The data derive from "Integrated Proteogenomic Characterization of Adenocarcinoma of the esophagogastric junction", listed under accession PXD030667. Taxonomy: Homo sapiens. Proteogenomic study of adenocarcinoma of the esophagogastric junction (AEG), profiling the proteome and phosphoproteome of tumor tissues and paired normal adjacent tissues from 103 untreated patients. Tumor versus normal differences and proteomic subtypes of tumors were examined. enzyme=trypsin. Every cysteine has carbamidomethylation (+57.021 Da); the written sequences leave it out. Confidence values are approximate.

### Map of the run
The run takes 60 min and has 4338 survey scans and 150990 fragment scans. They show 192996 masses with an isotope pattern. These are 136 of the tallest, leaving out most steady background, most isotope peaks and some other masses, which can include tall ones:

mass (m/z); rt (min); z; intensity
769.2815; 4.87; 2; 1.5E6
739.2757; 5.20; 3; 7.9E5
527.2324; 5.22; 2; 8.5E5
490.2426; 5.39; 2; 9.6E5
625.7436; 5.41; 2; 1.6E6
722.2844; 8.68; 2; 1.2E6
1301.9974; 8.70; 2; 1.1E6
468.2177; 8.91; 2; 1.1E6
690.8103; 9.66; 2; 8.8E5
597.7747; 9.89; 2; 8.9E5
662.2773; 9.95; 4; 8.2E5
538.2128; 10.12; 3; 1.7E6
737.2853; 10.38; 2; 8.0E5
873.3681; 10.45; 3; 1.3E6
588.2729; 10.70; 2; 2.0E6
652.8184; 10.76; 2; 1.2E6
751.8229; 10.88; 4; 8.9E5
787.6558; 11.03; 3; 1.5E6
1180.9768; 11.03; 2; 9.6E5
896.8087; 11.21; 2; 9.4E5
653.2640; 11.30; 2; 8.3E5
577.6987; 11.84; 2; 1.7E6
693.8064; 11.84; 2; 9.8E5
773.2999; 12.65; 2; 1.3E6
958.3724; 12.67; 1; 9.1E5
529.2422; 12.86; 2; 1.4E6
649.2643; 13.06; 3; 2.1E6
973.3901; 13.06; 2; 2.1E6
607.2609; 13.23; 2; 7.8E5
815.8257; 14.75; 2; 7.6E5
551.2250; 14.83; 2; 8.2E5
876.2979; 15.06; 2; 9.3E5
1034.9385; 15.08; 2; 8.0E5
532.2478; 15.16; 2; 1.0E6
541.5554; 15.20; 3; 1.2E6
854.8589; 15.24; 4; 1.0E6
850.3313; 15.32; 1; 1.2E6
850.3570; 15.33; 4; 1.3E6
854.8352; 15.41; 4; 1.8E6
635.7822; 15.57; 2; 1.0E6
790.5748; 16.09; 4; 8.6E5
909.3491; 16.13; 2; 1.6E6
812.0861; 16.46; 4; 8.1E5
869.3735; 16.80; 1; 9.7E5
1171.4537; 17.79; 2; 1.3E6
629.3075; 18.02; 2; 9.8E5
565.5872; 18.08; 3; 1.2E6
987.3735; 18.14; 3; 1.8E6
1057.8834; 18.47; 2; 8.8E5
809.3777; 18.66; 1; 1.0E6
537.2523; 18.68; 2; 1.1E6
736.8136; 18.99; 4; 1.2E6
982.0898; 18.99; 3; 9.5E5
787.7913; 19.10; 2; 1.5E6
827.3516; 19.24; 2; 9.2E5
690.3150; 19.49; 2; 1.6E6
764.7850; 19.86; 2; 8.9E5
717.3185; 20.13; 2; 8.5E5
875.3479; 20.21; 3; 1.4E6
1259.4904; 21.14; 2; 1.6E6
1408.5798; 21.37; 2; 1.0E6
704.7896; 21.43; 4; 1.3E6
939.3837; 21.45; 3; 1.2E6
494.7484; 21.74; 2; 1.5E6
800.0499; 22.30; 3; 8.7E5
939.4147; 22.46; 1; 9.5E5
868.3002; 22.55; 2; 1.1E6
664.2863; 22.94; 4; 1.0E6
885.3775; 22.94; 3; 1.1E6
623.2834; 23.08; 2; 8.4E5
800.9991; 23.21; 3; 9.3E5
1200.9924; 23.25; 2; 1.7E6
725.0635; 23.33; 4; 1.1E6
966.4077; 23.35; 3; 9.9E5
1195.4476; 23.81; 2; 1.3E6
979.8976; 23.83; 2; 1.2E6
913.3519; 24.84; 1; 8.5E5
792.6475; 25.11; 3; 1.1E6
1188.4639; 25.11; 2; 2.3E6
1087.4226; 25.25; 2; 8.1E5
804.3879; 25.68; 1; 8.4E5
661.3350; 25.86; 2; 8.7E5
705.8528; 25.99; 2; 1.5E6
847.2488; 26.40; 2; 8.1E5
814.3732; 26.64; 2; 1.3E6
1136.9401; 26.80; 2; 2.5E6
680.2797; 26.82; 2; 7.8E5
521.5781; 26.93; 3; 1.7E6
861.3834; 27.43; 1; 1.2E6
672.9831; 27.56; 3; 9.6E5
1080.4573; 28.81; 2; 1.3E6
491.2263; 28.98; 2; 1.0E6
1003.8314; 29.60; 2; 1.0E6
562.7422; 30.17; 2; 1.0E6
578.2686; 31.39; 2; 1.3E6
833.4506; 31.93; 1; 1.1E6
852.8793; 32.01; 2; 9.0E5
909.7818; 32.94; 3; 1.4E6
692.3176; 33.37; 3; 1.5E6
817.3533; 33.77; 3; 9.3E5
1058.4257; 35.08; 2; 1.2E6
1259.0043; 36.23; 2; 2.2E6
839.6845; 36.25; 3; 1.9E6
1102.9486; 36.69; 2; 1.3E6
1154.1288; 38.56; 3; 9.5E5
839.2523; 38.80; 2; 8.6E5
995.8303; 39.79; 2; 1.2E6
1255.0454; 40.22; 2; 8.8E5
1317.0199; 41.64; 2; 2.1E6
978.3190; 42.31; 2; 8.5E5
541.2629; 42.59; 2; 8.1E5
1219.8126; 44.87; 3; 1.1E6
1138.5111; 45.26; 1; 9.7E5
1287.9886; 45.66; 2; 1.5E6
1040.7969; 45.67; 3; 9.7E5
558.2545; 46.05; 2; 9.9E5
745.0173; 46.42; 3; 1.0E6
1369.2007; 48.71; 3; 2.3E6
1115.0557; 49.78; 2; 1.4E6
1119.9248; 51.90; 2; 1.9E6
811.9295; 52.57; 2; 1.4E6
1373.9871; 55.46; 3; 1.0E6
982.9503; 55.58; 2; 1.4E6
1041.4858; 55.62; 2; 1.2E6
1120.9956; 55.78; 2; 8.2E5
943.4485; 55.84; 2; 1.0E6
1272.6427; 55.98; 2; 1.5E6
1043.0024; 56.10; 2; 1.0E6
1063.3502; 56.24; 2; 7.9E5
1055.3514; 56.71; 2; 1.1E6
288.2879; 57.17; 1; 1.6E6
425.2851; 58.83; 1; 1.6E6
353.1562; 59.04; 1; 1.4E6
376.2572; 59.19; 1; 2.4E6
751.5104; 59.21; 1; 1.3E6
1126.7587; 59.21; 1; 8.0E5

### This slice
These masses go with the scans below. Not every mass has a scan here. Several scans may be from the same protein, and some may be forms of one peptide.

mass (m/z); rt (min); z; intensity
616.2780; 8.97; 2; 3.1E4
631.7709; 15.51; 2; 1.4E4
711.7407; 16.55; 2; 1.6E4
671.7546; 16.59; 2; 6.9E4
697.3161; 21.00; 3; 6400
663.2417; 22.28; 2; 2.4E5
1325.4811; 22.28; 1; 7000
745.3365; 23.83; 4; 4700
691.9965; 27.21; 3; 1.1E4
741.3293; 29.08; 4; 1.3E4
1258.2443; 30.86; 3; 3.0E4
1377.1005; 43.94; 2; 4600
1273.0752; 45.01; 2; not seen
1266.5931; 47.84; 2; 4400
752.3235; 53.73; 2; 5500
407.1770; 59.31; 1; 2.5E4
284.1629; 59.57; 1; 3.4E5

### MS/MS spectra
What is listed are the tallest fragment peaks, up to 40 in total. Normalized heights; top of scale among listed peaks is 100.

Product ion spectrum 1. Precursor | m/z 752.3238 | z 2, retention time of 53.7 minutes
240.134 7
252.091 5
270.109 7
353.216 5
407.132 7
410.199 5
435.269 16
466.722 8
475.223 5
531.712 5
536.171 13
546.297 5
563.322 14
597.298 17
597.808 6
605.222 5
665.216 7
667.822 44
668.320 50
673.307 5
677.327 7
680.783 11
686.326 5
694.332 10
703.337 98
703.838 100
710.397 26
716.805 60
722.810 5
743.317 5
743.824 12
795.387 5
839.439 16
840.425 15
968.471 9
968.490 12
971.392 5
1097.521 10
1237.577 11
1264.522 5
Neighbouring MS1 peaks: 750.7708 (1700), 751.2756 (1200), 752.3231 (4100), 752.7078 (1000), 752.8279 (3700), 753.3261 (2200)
Identified fragments: 240.134 b3, 407.132 b4, 435.269 y3, 536.171 b5, 546.297 y4-NH3, 563.322 y4, 665.216 b6, 667.822 y11-H3PO4^2, 668.320 y11-H3PO4^2+i, 703.337 precursor-H3PO4^2, 703.838 precursor-H3PO4^2+i, 710.397 y5, 716.805 y11^2, 743.317 precursor-H2O^2, 839.439 y6, 968.490 y7, 1097.521 y8, 1237.577 y10-H3PO4, 1264.522 y9
Best candidate: APAS[+79.9663]EEEFQFLR
Certainty: 0.99
Competing matches: none found

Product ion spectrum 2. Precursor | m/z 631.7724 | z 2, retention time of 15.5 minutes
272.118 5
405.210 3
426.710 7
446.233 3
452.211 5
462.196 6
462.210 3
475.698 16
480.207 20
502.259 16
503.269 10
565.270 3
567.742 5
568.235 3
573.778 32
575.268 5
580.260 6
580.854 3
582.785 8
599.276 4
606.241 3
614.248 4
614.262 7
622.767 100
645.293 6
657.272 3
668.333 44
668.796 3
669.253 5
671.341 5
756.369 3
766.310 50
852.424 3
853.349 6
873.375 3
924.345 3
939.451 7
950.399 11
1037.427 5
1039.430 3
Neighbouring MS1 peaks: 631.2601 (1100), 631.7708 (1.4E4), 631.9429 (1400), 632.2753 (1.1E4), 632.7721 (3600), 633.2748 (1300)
Identified fragments: 405.210 y3, 426.710 y8-H3PO4^2, 475.698 y8^2, 480.207 b5-NH3, 502.259 y4, 567.742 y10^2, 582.785 precursor-H3PO4^2, 622.767 precursor-H2O^2, 668.333 y6-H3PO4, 669.253 y5, 766.310 y6, 852.424 y8-H3PO4, 853.349 y7, 939.451 y9-H3PO4, 950.399 y8, 1037.427 y9
Best candidate: QPSPSPS[+79.9663]PTER
Certainty: 0.99
Competing matches: none found

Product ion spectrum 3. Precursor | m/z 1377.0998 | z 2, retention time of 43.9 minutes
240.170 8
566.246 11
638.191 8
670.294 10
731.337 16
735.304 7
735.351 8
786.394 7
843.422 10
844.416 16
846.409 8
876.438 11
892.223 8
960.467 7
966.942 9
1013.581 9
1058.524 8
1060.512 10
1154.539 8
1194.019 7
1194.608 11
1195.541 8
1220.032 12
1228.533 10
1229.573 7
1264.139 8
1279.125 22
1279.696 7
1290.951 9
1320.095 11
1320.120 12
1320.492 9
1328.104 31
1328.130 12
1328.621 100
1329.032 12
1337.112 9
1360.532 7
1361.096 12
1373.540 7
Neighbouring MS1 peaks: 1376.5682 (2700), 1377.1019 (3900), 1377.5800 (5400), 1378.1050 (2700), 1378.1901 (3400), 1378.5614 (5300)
Identified fragments: 735.304 b7, 843.422 y7, 1154.539 y10-H2O, 1194.019 y21^2, 1228.533 y22-H3PO4^2, 1328.130 precursor-H3PO4^2
Best candidate: KAS[+79.9663]PEAAST[+79.9663]PRDPIDVDLPEEAER
Certainty: 0.30
Competing matches: KAS[+79.9663]PEAAS[+79.9663]TPRDPIDVDLPEEAER (0.25)
The fragments leave the site open.

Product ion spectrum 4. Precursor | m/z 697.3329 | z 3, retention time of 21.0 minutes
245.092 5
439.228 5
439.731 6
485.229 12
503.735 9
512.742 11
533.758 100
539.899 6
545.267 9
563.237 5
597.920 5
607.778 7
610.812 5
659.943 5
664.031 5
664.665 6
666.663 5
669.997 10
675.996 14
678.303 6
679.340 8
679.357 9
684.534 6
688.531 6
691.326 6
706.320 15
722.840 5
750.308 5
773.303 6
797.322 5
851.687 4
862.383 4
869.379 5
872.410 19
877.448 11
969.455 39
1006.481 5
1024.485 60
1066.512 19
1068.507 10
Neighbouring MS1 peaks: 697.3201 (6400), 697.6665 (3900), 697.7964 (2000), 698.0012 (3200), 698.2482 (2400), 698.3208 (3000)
Identified fragments: 245.092 internal M[+15.9949]P, 439.228 b8^2, 485.229 y9^2, 503.735 b9-H2O^2, 512.742 b9^2, 533.758 y10^2, 545.267 y5, 679.357 b6, 691.326 precursor-H2O^3, 706.320 y13^2, 722.840 b13^2, 872.410 y8, 877.448 b8, 969.455 y9, 1006.481 b9-H2O, 1024.485 b9, 1066.512 y10
Best candidate: PARPQEPTM[+15.9949]PPPETPSEGR
Certainty: 0.90
Competing matches: none found

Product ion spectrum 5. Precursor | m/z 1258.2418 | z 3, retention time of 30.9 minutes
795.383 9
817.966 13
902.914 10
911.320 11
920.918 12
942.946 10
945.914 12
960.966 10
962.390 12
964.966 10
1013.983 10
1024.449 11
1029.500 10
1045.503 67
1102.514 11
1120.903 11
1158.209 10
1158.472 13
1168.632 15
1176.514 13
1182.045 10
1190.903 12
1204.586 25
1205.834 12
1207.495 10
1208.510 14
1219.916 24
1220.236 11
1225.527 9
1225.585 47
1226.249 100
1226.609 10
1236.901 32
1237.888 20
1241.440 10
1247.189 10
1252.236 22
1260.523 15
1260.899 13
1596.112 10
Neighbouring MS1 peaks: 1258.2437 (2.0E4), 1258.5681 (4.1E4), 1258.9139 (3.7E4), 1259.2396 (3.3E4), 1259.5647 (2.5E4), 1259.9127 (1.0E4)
Identified fragments: 795.383 b7, 962.390 b8, 1045.503 y19^2, 1225.585 precursor-H3PO4^3, 1252.236 precursor-H2O^3
Best candidate: [+42.0106]-MEPAPARS[+79.9663]PRPQQDPARPQEPTM[+15.9949]PPPETPSEGR
Certainty: 0.60
Competing matches: none found

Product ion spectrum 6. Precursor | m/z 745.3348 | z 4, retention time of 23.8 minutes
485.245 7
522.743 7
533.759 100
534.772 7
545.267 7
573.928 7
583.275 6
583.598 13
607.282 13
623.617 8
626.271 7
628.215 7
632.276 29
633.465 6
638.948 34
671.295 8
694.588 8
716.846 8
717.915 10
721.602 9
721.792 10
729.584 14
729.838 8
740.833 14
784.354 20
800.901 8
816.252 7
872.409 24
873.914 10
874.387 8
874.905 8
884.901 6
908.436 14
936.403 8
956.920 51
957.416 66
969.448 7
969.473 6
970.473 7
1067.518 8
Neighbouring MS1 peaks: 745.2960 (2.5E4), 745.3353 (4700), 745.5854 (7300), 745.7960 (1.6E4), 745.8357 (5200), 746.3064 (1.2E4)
Against scan 4, this peptide measures about 888.33 Da heavier. Recurring here: that scan's y5, y8 and y10^2. Shifted by that mass, divided by the ion's charge: that scan's b9^2 to 956.920 (b16^2 here).
Identified fragments: 533.759 y10^2, 545.267 y5, 607.282 b10^2, 740.833 precursor-H2O^4, 784.354 b13^2, 872.409 y8, 956.920 b16^2, 957.416 b16^2+i
Best candidate: S[+79.9663]PRPQQDPARPQEPTM[+15.9949]PPPETPSEGR
Certainty: 0.60
Competing matches: none found

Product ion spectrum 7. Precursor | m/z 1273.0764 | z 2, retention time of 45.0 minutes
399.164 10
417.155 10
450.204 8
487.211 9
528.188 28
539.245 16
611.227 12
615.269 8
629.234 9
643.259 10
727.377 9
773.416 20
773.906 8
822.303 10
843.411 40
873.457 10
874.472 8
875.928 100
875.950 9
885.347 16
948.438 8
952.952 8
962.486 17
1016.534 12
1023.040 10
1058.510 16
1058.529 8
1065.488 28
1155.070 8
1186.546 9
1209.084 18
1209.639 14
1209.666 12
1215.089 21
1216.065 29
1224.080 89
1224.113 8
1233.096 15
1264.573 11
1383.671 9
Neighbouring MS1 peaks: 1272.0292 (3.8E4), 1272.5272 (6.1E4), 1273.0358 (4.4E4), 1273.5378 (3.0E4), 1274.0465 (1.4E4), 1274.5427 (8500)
Identified fragments: 487.211 y4-NH3, 615.269 y5-H2O, 843.411 y7, 875.928 y15^2, 948.438 b18-NH3^2, 1065.488 b11-H3PO4, 1224.080 precursor-H3PO4^2, 1264.573 precursor-NH3^2
Best candidate: ASPEAAST[+79.9663]PRDPIDVDLPEEAER
Certainty: 0.40
Competing matches: AS[+79.9663]PEAASTPRDPIDVDLPEEAER (0.15)
The fragments leave the site open.

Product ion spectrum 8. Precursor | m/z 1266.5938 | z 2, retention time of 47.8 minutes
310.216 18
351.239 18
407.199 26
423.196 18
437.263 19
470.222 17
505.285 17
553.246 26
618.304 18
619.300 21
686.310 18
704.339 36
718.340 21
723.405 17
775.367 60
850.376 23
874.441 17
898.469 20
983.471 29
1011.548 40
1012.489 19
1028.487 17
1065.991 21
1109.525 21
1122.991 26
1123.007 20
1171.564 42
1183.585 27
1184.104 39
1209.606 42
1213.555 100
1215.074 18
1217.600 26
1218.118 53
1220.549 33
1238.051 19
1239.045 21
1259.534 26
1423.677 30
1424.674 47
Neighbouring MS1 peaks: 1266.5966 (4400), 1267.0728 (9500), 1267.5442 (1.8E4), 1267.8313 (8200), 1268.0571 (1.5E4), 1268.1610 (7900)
Identified fragments: 686.310 y8-H2O, 704.339 y8, 775.367 y9, 874.441 y10, 898.469 b9-H3PO4, 1011.548 b10-H3PO4, 1028.487 y21^2, 1109.525 b10, 1217.600 precursor-H3PO4^2, 1423.677 y15, 1424.674 y15+i
Best candidate: S[+79.9663]PVIGSEVFLPNSNHVASGAGEAGR
Certainty: 0.90
Competing matches: none found

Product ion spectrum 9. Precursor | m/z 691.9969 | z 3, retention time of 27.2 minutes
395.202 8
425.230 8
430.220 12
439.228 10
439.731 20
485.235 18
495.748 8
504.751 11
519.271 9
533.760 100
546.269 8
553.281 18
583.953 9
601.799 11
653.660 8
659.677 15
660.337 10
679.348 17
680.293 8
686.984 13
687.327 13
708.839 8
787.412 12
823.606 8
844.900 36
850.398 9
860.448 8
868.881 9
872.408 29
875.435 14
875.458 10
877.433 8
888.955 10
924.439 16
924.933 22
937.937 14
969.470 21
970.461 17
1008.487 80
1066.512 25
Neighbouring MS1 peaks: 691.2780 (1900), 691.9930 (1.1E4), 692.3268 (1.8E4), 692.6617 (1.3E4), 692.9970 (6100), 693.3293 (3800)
Compared with scan 4, the neutral mass is about 16.01 Da lighter. The peaks in common include scan 4's b6, b8^2, y8, y9, y9^2, y10 and y10^2. Shifted by that mass, divided by the ion's charge: that scan's b9 to 1008.487, b9^2 to 504.751.
Identified fragments: 430.220 b8-H2O^2, 439.228 b8^2, 485.235 y9^2, 495.748 b9-H2O^2, 504.751 b9^2, 533.760 y10^2, 553.281 b10^2, 601.799 b11^2, 679.348 b6, 872.408 y8, 969.470 y9, 1008.487 b9, 1066.512 y10
Best candidate: PARPQEPTMPPPETPSEGR
Certainty: 0.90
Competing matches: none found

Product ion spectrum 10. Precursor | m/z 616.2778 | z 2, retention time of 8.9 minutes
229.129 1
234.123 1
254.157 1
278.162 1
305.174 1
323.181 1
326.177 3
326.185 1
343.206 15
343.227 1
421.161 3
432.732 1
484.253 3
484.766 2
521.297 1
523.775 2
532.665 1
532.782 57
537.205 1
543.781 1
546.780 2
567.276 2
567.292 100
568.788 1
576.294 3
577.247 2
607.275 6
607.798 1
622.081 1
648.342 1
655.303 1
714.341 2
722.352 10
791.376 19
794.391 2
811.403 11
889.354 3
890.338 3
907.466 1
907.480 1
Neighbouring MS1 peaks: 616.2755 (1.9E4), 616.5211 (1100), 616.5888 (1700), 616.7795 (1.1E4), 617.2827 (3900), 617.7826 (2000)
Identified fragments: 229.129 y2-NH3, 323.181 b3-H3PO4, 326.185 y3-NH3, 343.206 y3, 421.161 b3, 484.253 y8^2, 523.775 y9-H2O^2, 532.782 y9^2, 567.292 precursor-H3PO4^2, 607.275 precursor-H2O^2, 714.341 y6, 722.352 internal PRPQQD, 791.376 b7-H3PO4, 794.391 y7-NH3, 811.403 y7, 889.354 b7
Best candidate: S[+79.9663]PRPQQDPAR
Certainty: 0.99
Competing matches: none found

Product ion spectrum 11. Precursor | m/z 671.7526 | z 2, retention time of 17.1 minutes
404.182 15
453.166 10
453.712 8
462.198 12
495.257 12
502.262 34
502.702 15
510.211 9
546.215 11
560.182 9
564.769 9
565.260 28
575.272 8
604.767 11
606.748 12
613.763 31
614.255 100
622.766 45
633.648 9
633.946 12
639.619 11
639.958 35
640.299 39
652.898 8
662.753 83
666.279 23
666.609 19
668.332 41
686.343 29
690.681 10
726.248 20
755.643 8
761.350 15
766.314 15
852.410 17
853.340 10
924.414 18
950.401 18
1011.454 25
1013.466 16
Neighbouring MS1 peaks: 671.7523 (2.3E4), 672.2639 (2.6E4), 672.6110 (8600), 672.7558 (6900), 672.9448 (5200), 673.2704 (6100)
Against scan 2, the neutral mass is about 79.96 Da heavier. Recurring here: that scan's y4, y6, y7 and y8.
Identified fragments: 502.262 y4, 510.211 y9-H3PO4^2, 560.182 b5-NH3, 622.766 precursor-H3PO4^2, 662.753 precursor-H2O^2, 668.332 y6-H3PO4, 766.314 y6, 852.410 y8-H3PO4, 853.340 y7, 950.401 y8
Best candidate: QPS[+79.9663]PSPS[+79.9663]PTER
Certainty: 0.95
Competing matches: none found

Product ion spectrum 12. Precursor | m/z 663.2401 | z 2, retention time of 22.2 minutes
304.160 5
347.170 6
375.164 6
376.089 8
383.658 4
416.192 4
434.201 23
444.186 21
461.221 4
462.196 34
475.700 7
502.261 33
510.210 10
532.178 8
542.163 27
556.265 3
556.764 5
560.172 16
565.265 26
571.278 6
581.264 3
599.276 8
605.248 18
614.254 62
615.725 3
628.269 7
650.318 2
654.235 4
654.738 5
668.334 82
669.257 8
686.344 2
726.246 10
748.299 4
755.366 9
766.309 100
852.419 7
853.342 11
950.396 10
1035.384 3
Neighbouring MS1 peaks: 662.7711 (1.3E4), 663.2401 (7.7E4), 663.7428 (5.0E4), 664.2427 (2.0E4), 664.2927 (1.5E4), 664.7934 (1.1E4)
Compared with scan 11, the neutral mass is about 17.03 Da lighter. Recurring here: that scan's y4, y6, y7 and y8.
Identified fragments: 304.160 y2, 375.164 b4-H3PO4, 376.089 b3, 383.658 y6^2, 462.196 b5-H3PO4, 475.700 y8^2, 502.261 y4, 510.210 y9-H3PO4^2, 532.178 a5, 542.163 b5-H2O, 560.172 b5, 571.278 y5-H3PO4, 614.254 precursor-H3PO4^2, 654.235 precursor-H2O^2, 654.738 precursor-H2O^2+i, 668.334 y6-H3PO4, 669.257 y5, 726.246 b7-H3PO4, 748.299 y6-H2O, 755.366 y7-H3PO4, 766.309 y6, 852.419 y8-H3PO4, 853.342 y7, 950.396 y8
Best candidate: [-17.0265]-QPS[+79.9663]PSPS[+79.9663]PTER
Certainty: 0.99
Competing matches: none found

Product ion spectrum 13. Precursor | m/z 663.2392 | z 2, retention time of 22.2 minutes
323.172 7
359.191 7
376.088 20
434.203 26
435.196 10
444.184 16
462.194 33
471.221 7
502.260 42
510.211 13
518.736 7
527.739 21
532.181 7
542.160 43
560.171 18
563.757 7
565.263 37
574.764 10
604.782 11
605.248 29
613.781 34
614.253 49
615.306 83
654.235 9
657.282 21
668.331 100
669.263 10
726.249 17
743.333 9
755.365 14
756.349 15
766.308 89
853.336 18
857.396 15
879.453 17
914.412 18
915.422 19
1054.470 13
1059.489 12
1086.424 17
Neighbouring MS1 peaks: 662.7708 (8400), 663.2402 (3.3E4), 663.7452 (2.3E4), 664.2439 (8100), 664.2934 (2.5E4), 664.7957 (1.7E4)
The same precursor as scan 12 and at about the same time. Shared peaks include that scan's b3, b5, y4, y5, y6 and y7.
Identified fragments: 376.088 b3, 462.194 b5-H3PO4, 502.260 y4, 510.211 y9-H3PO4^2, 542.160 b5-H2O, 560.171 b5, 614.253 precursor-H3PO4^2, 654.235 precursor-H2O^2, 668.331 y6-H3PO4, 669.263 y5, 726.249 b7-H3PO4, 755.365 y7-H3PO4, 766.308 y6, 853.336 y7
Best candidate: [-17.0265]-QPS[+79.9663]PSPS[+79.9663]PTER
Certainty: 0.99
Competing matches: none found

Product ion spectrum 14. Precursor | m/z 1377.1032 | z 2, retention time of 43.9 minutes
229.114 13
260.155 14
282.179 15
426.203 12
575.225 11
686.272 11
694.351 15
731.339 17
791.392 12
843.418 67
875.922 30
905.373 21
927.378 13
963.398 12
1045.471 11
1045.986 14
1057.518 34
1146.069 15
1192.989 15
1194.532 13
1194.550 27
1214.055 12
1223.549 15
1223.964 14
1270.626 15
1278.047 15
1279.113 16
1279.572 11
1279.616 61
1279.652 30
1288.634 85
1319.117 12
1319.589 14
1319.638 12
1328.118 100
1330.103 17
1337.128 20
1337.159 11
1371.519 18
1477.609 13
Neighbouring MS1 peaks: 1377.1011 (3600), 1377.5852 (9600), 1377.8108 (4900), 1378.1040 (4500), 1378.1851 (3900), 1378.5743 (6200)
Identified fragments: 575.225 b5-H2O, 686.272 b12^2, 694.351 internal PRDPID, 843.418 y7, 875.922 y15^2, 905.373 b9-H3PO4, 1045.471 y18^2, 1057.518 y9, 1328.118 precursor-H3PO4^2, 1371.519 b12
Best candidate: KAS[+79.9663]PEAAST[+79.9663]PRDPIDVDLPEEAER
Certainty: 0.50
Competing matches: KAS[+79.9663]PEAAS[+79.9663]TPRDPIDVDLPEEAER (0.10)
The fragments leave the site open.

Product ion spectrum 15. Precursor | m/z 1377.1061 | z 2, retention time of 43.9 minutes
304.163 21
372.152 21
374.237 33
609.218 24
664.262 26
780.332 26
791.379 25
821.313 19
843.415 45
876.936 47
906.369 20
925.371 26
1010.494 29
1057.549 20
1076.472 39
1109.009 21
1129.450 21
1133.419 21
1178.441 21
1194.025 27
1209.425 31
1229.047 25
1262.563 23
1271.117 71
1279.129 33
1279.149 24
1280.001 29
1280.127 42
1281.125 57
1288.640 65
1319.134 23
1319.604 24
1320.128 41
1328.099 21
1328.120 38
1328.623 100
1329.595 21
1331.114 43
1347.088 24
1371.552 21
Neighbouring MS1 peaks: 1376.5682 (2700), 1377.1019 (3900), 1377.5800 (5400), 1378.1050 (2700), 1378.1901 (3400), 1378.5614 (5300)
Identified fragments: 304.163 y2, 664.262 b6, 843.415 y7, 1194.025 y21^2, 1328.120 precursor-H3PO4^2, 1328.623 precursor-H3PO4^2+i, 1371.552 b12
Best candidate: KAS[+79.9663]PEAAST[+79.9663]PRDPIDVDLPEEAER
Certainty: 0.25
Competing matches: KAS[+79.9663]PEAAS[+79.9663]TPRDPIDVDLPEEAER (0.25); KASPEAAS[+79.9663]T[+79.9663]PRDPIDVDLPEEAER (0.05)
The fragments leave the site open.

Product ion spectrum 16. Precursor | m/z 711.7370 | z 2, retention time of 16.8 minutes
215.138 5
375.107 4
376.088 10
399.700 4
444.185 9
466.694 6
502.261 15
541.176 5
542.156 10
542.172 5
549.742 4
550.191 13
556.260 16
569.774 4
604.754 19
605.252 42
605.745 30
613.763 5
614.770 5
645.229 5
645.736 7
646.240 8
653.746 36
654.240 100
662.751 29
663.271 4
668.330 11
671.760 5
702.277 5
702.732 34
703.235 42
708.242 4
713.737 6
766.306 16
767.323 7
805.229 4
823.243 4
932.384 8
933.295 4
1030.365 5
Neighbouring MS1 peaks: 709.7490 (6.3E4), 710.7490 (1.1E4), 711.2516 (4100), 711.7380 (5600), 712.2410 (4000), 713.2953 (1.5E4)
Relative to scan 11, this peptide measures about 79.97 Da heavier. Recurring here: that scan's y4 and y6. Moved by the same mass: scan 11's y7 to 933.295, y8 to 1030.365.
Identified fragments: 375.107 b3-H2O, 376.088 b3-NH3, 466.694 y8-H3PO4^2, 502.261 y4, 550.191 y9-H3PO4^2, 662.751 precursor-H3PO4^2, 668.330 y6-H3PO4, 702.732 precursor-H2O^2, 703.235 precursor-NH3^2, 766.306 y6, 823.243 b7-H3PO4, 932.384 y8-H3PO4, 933.295 y7, 1030.365 y8
Best candidate: QPS[+79.9663]PS[+79.9663]PS[+79.9663]PTER
Certainty: 0.95
Competing matches: none found

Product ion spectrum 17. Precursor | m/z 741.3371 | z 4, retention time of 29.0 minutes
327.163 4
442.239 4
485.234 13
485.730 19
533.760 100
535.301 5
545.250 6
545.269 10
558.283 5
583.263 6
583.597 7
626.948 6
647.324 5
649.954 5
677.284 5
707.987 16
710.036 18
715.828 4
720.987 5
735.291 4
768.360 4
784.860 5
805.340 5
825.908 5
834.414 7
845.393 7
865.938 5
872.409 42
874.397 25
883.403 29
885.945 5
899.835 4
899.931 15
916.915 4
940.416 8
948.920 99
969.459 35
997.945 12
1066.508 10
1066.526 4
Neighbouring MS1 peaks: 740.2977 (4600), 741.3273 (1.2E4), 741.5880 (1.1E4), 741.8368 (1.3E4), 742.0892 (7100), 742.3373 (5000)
Against scan 9, this peptide measures about 888.35 Da heavier. Recurring here: scan 9's y8, y9, y9^2, y10 and y10^2. Moved by the same mass, divided by the ion's charge: that scan's b8^2 to 883.403 (b15^2 here), b9^2 to 948.920 (b16^2 here).
Identified fragments: 485.234 y9^2, 533.760 y10^2, 545.269 y5, 558.283 b10-H3PO4^2, 834.414 b15-H3PO4^2, 872.409 y8, 874.397 b15-H2O^2, 883.403 b15^2, 899.931 b16-H3PO4^2, 940.416 b16-NH3^2, 948.920 b16^2, 969.459 y9, 1066.508 y10
Best candidate: S[+79.9663]PRPQQDPARPQEPTMPPPETPSEGR
Certainty: 0.60
Competing matches: none found

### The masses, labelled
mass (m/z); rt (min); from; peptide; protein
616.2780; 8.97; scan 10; S[+79.9663]PRPQQDPAR; PML
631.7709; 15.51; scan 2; QPSPSPS[+79.9663]PTER; PML
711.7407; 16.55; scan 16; QPS[+79.9663]PS[+79.9663]PS[+79.9663]PTER; PML
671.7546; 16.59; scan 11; QPS[+79.9663]PSPS[+79.9663]PTER; PML
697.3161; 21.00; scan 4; PARPQEPTM[+15.9949]PPPETPSEGR; PML
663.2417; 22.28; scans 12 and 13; [-17.0265]-QPS[+79.9663]PSPS[+79.9663]PTER; PML
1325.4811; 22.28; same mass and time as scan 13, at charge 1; [-17.0265]-QPS[+79.9663]PSPS[+79.9663]PTER; PML
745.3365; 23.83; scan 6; S[+79.9663]PRPQQDPARPQEPTM[+15.9949]PPPETPSEGR (uncertain); PML, if the peptide is right
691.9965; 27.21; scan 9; PARPQEPTMPPPETPSEGR; PML
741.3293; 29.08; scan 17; S[+79.9663]PRPQQDPARPQEPTMPPPETPSEGR (uncertain); PML, if the peptide is right
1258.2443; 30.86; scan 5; [+42.0106]-MEPAPARS[+79.9663]PRPQQDPARPQEPTM[+15.9949]PPPETPSEGR (uncertain); PML, if the peptide is right
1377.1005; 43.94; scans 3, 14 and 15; KAS[+79.9663]PEAAST[+79.9663]PRDPIDVDLPEEAER (only a guess); PML, if the peptide is right
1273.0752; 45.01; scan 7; ASPEAAST[+79.9663]PRDPIDVDLPEEAER (only a guess); PML, if the peptide is right
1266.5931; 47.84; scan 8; S[+79.9663]PVIGSEVFLPNSNHVASGAGEAGR; a variant or close relative of PML
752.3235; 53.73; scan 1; APAS[+79.9663]EEEFQFLR; PML
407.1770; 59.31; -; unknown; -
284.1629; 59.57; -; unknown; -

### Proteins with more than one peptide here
- Scans 1, 2, 4, 8, 9, 10, 11, 12, 13 and 16: 5 peptides of Protein PML (PML, P29590) or of its close relatives. Scans 3, 5, 6, 7, 14, 15 and 17 may belong here too.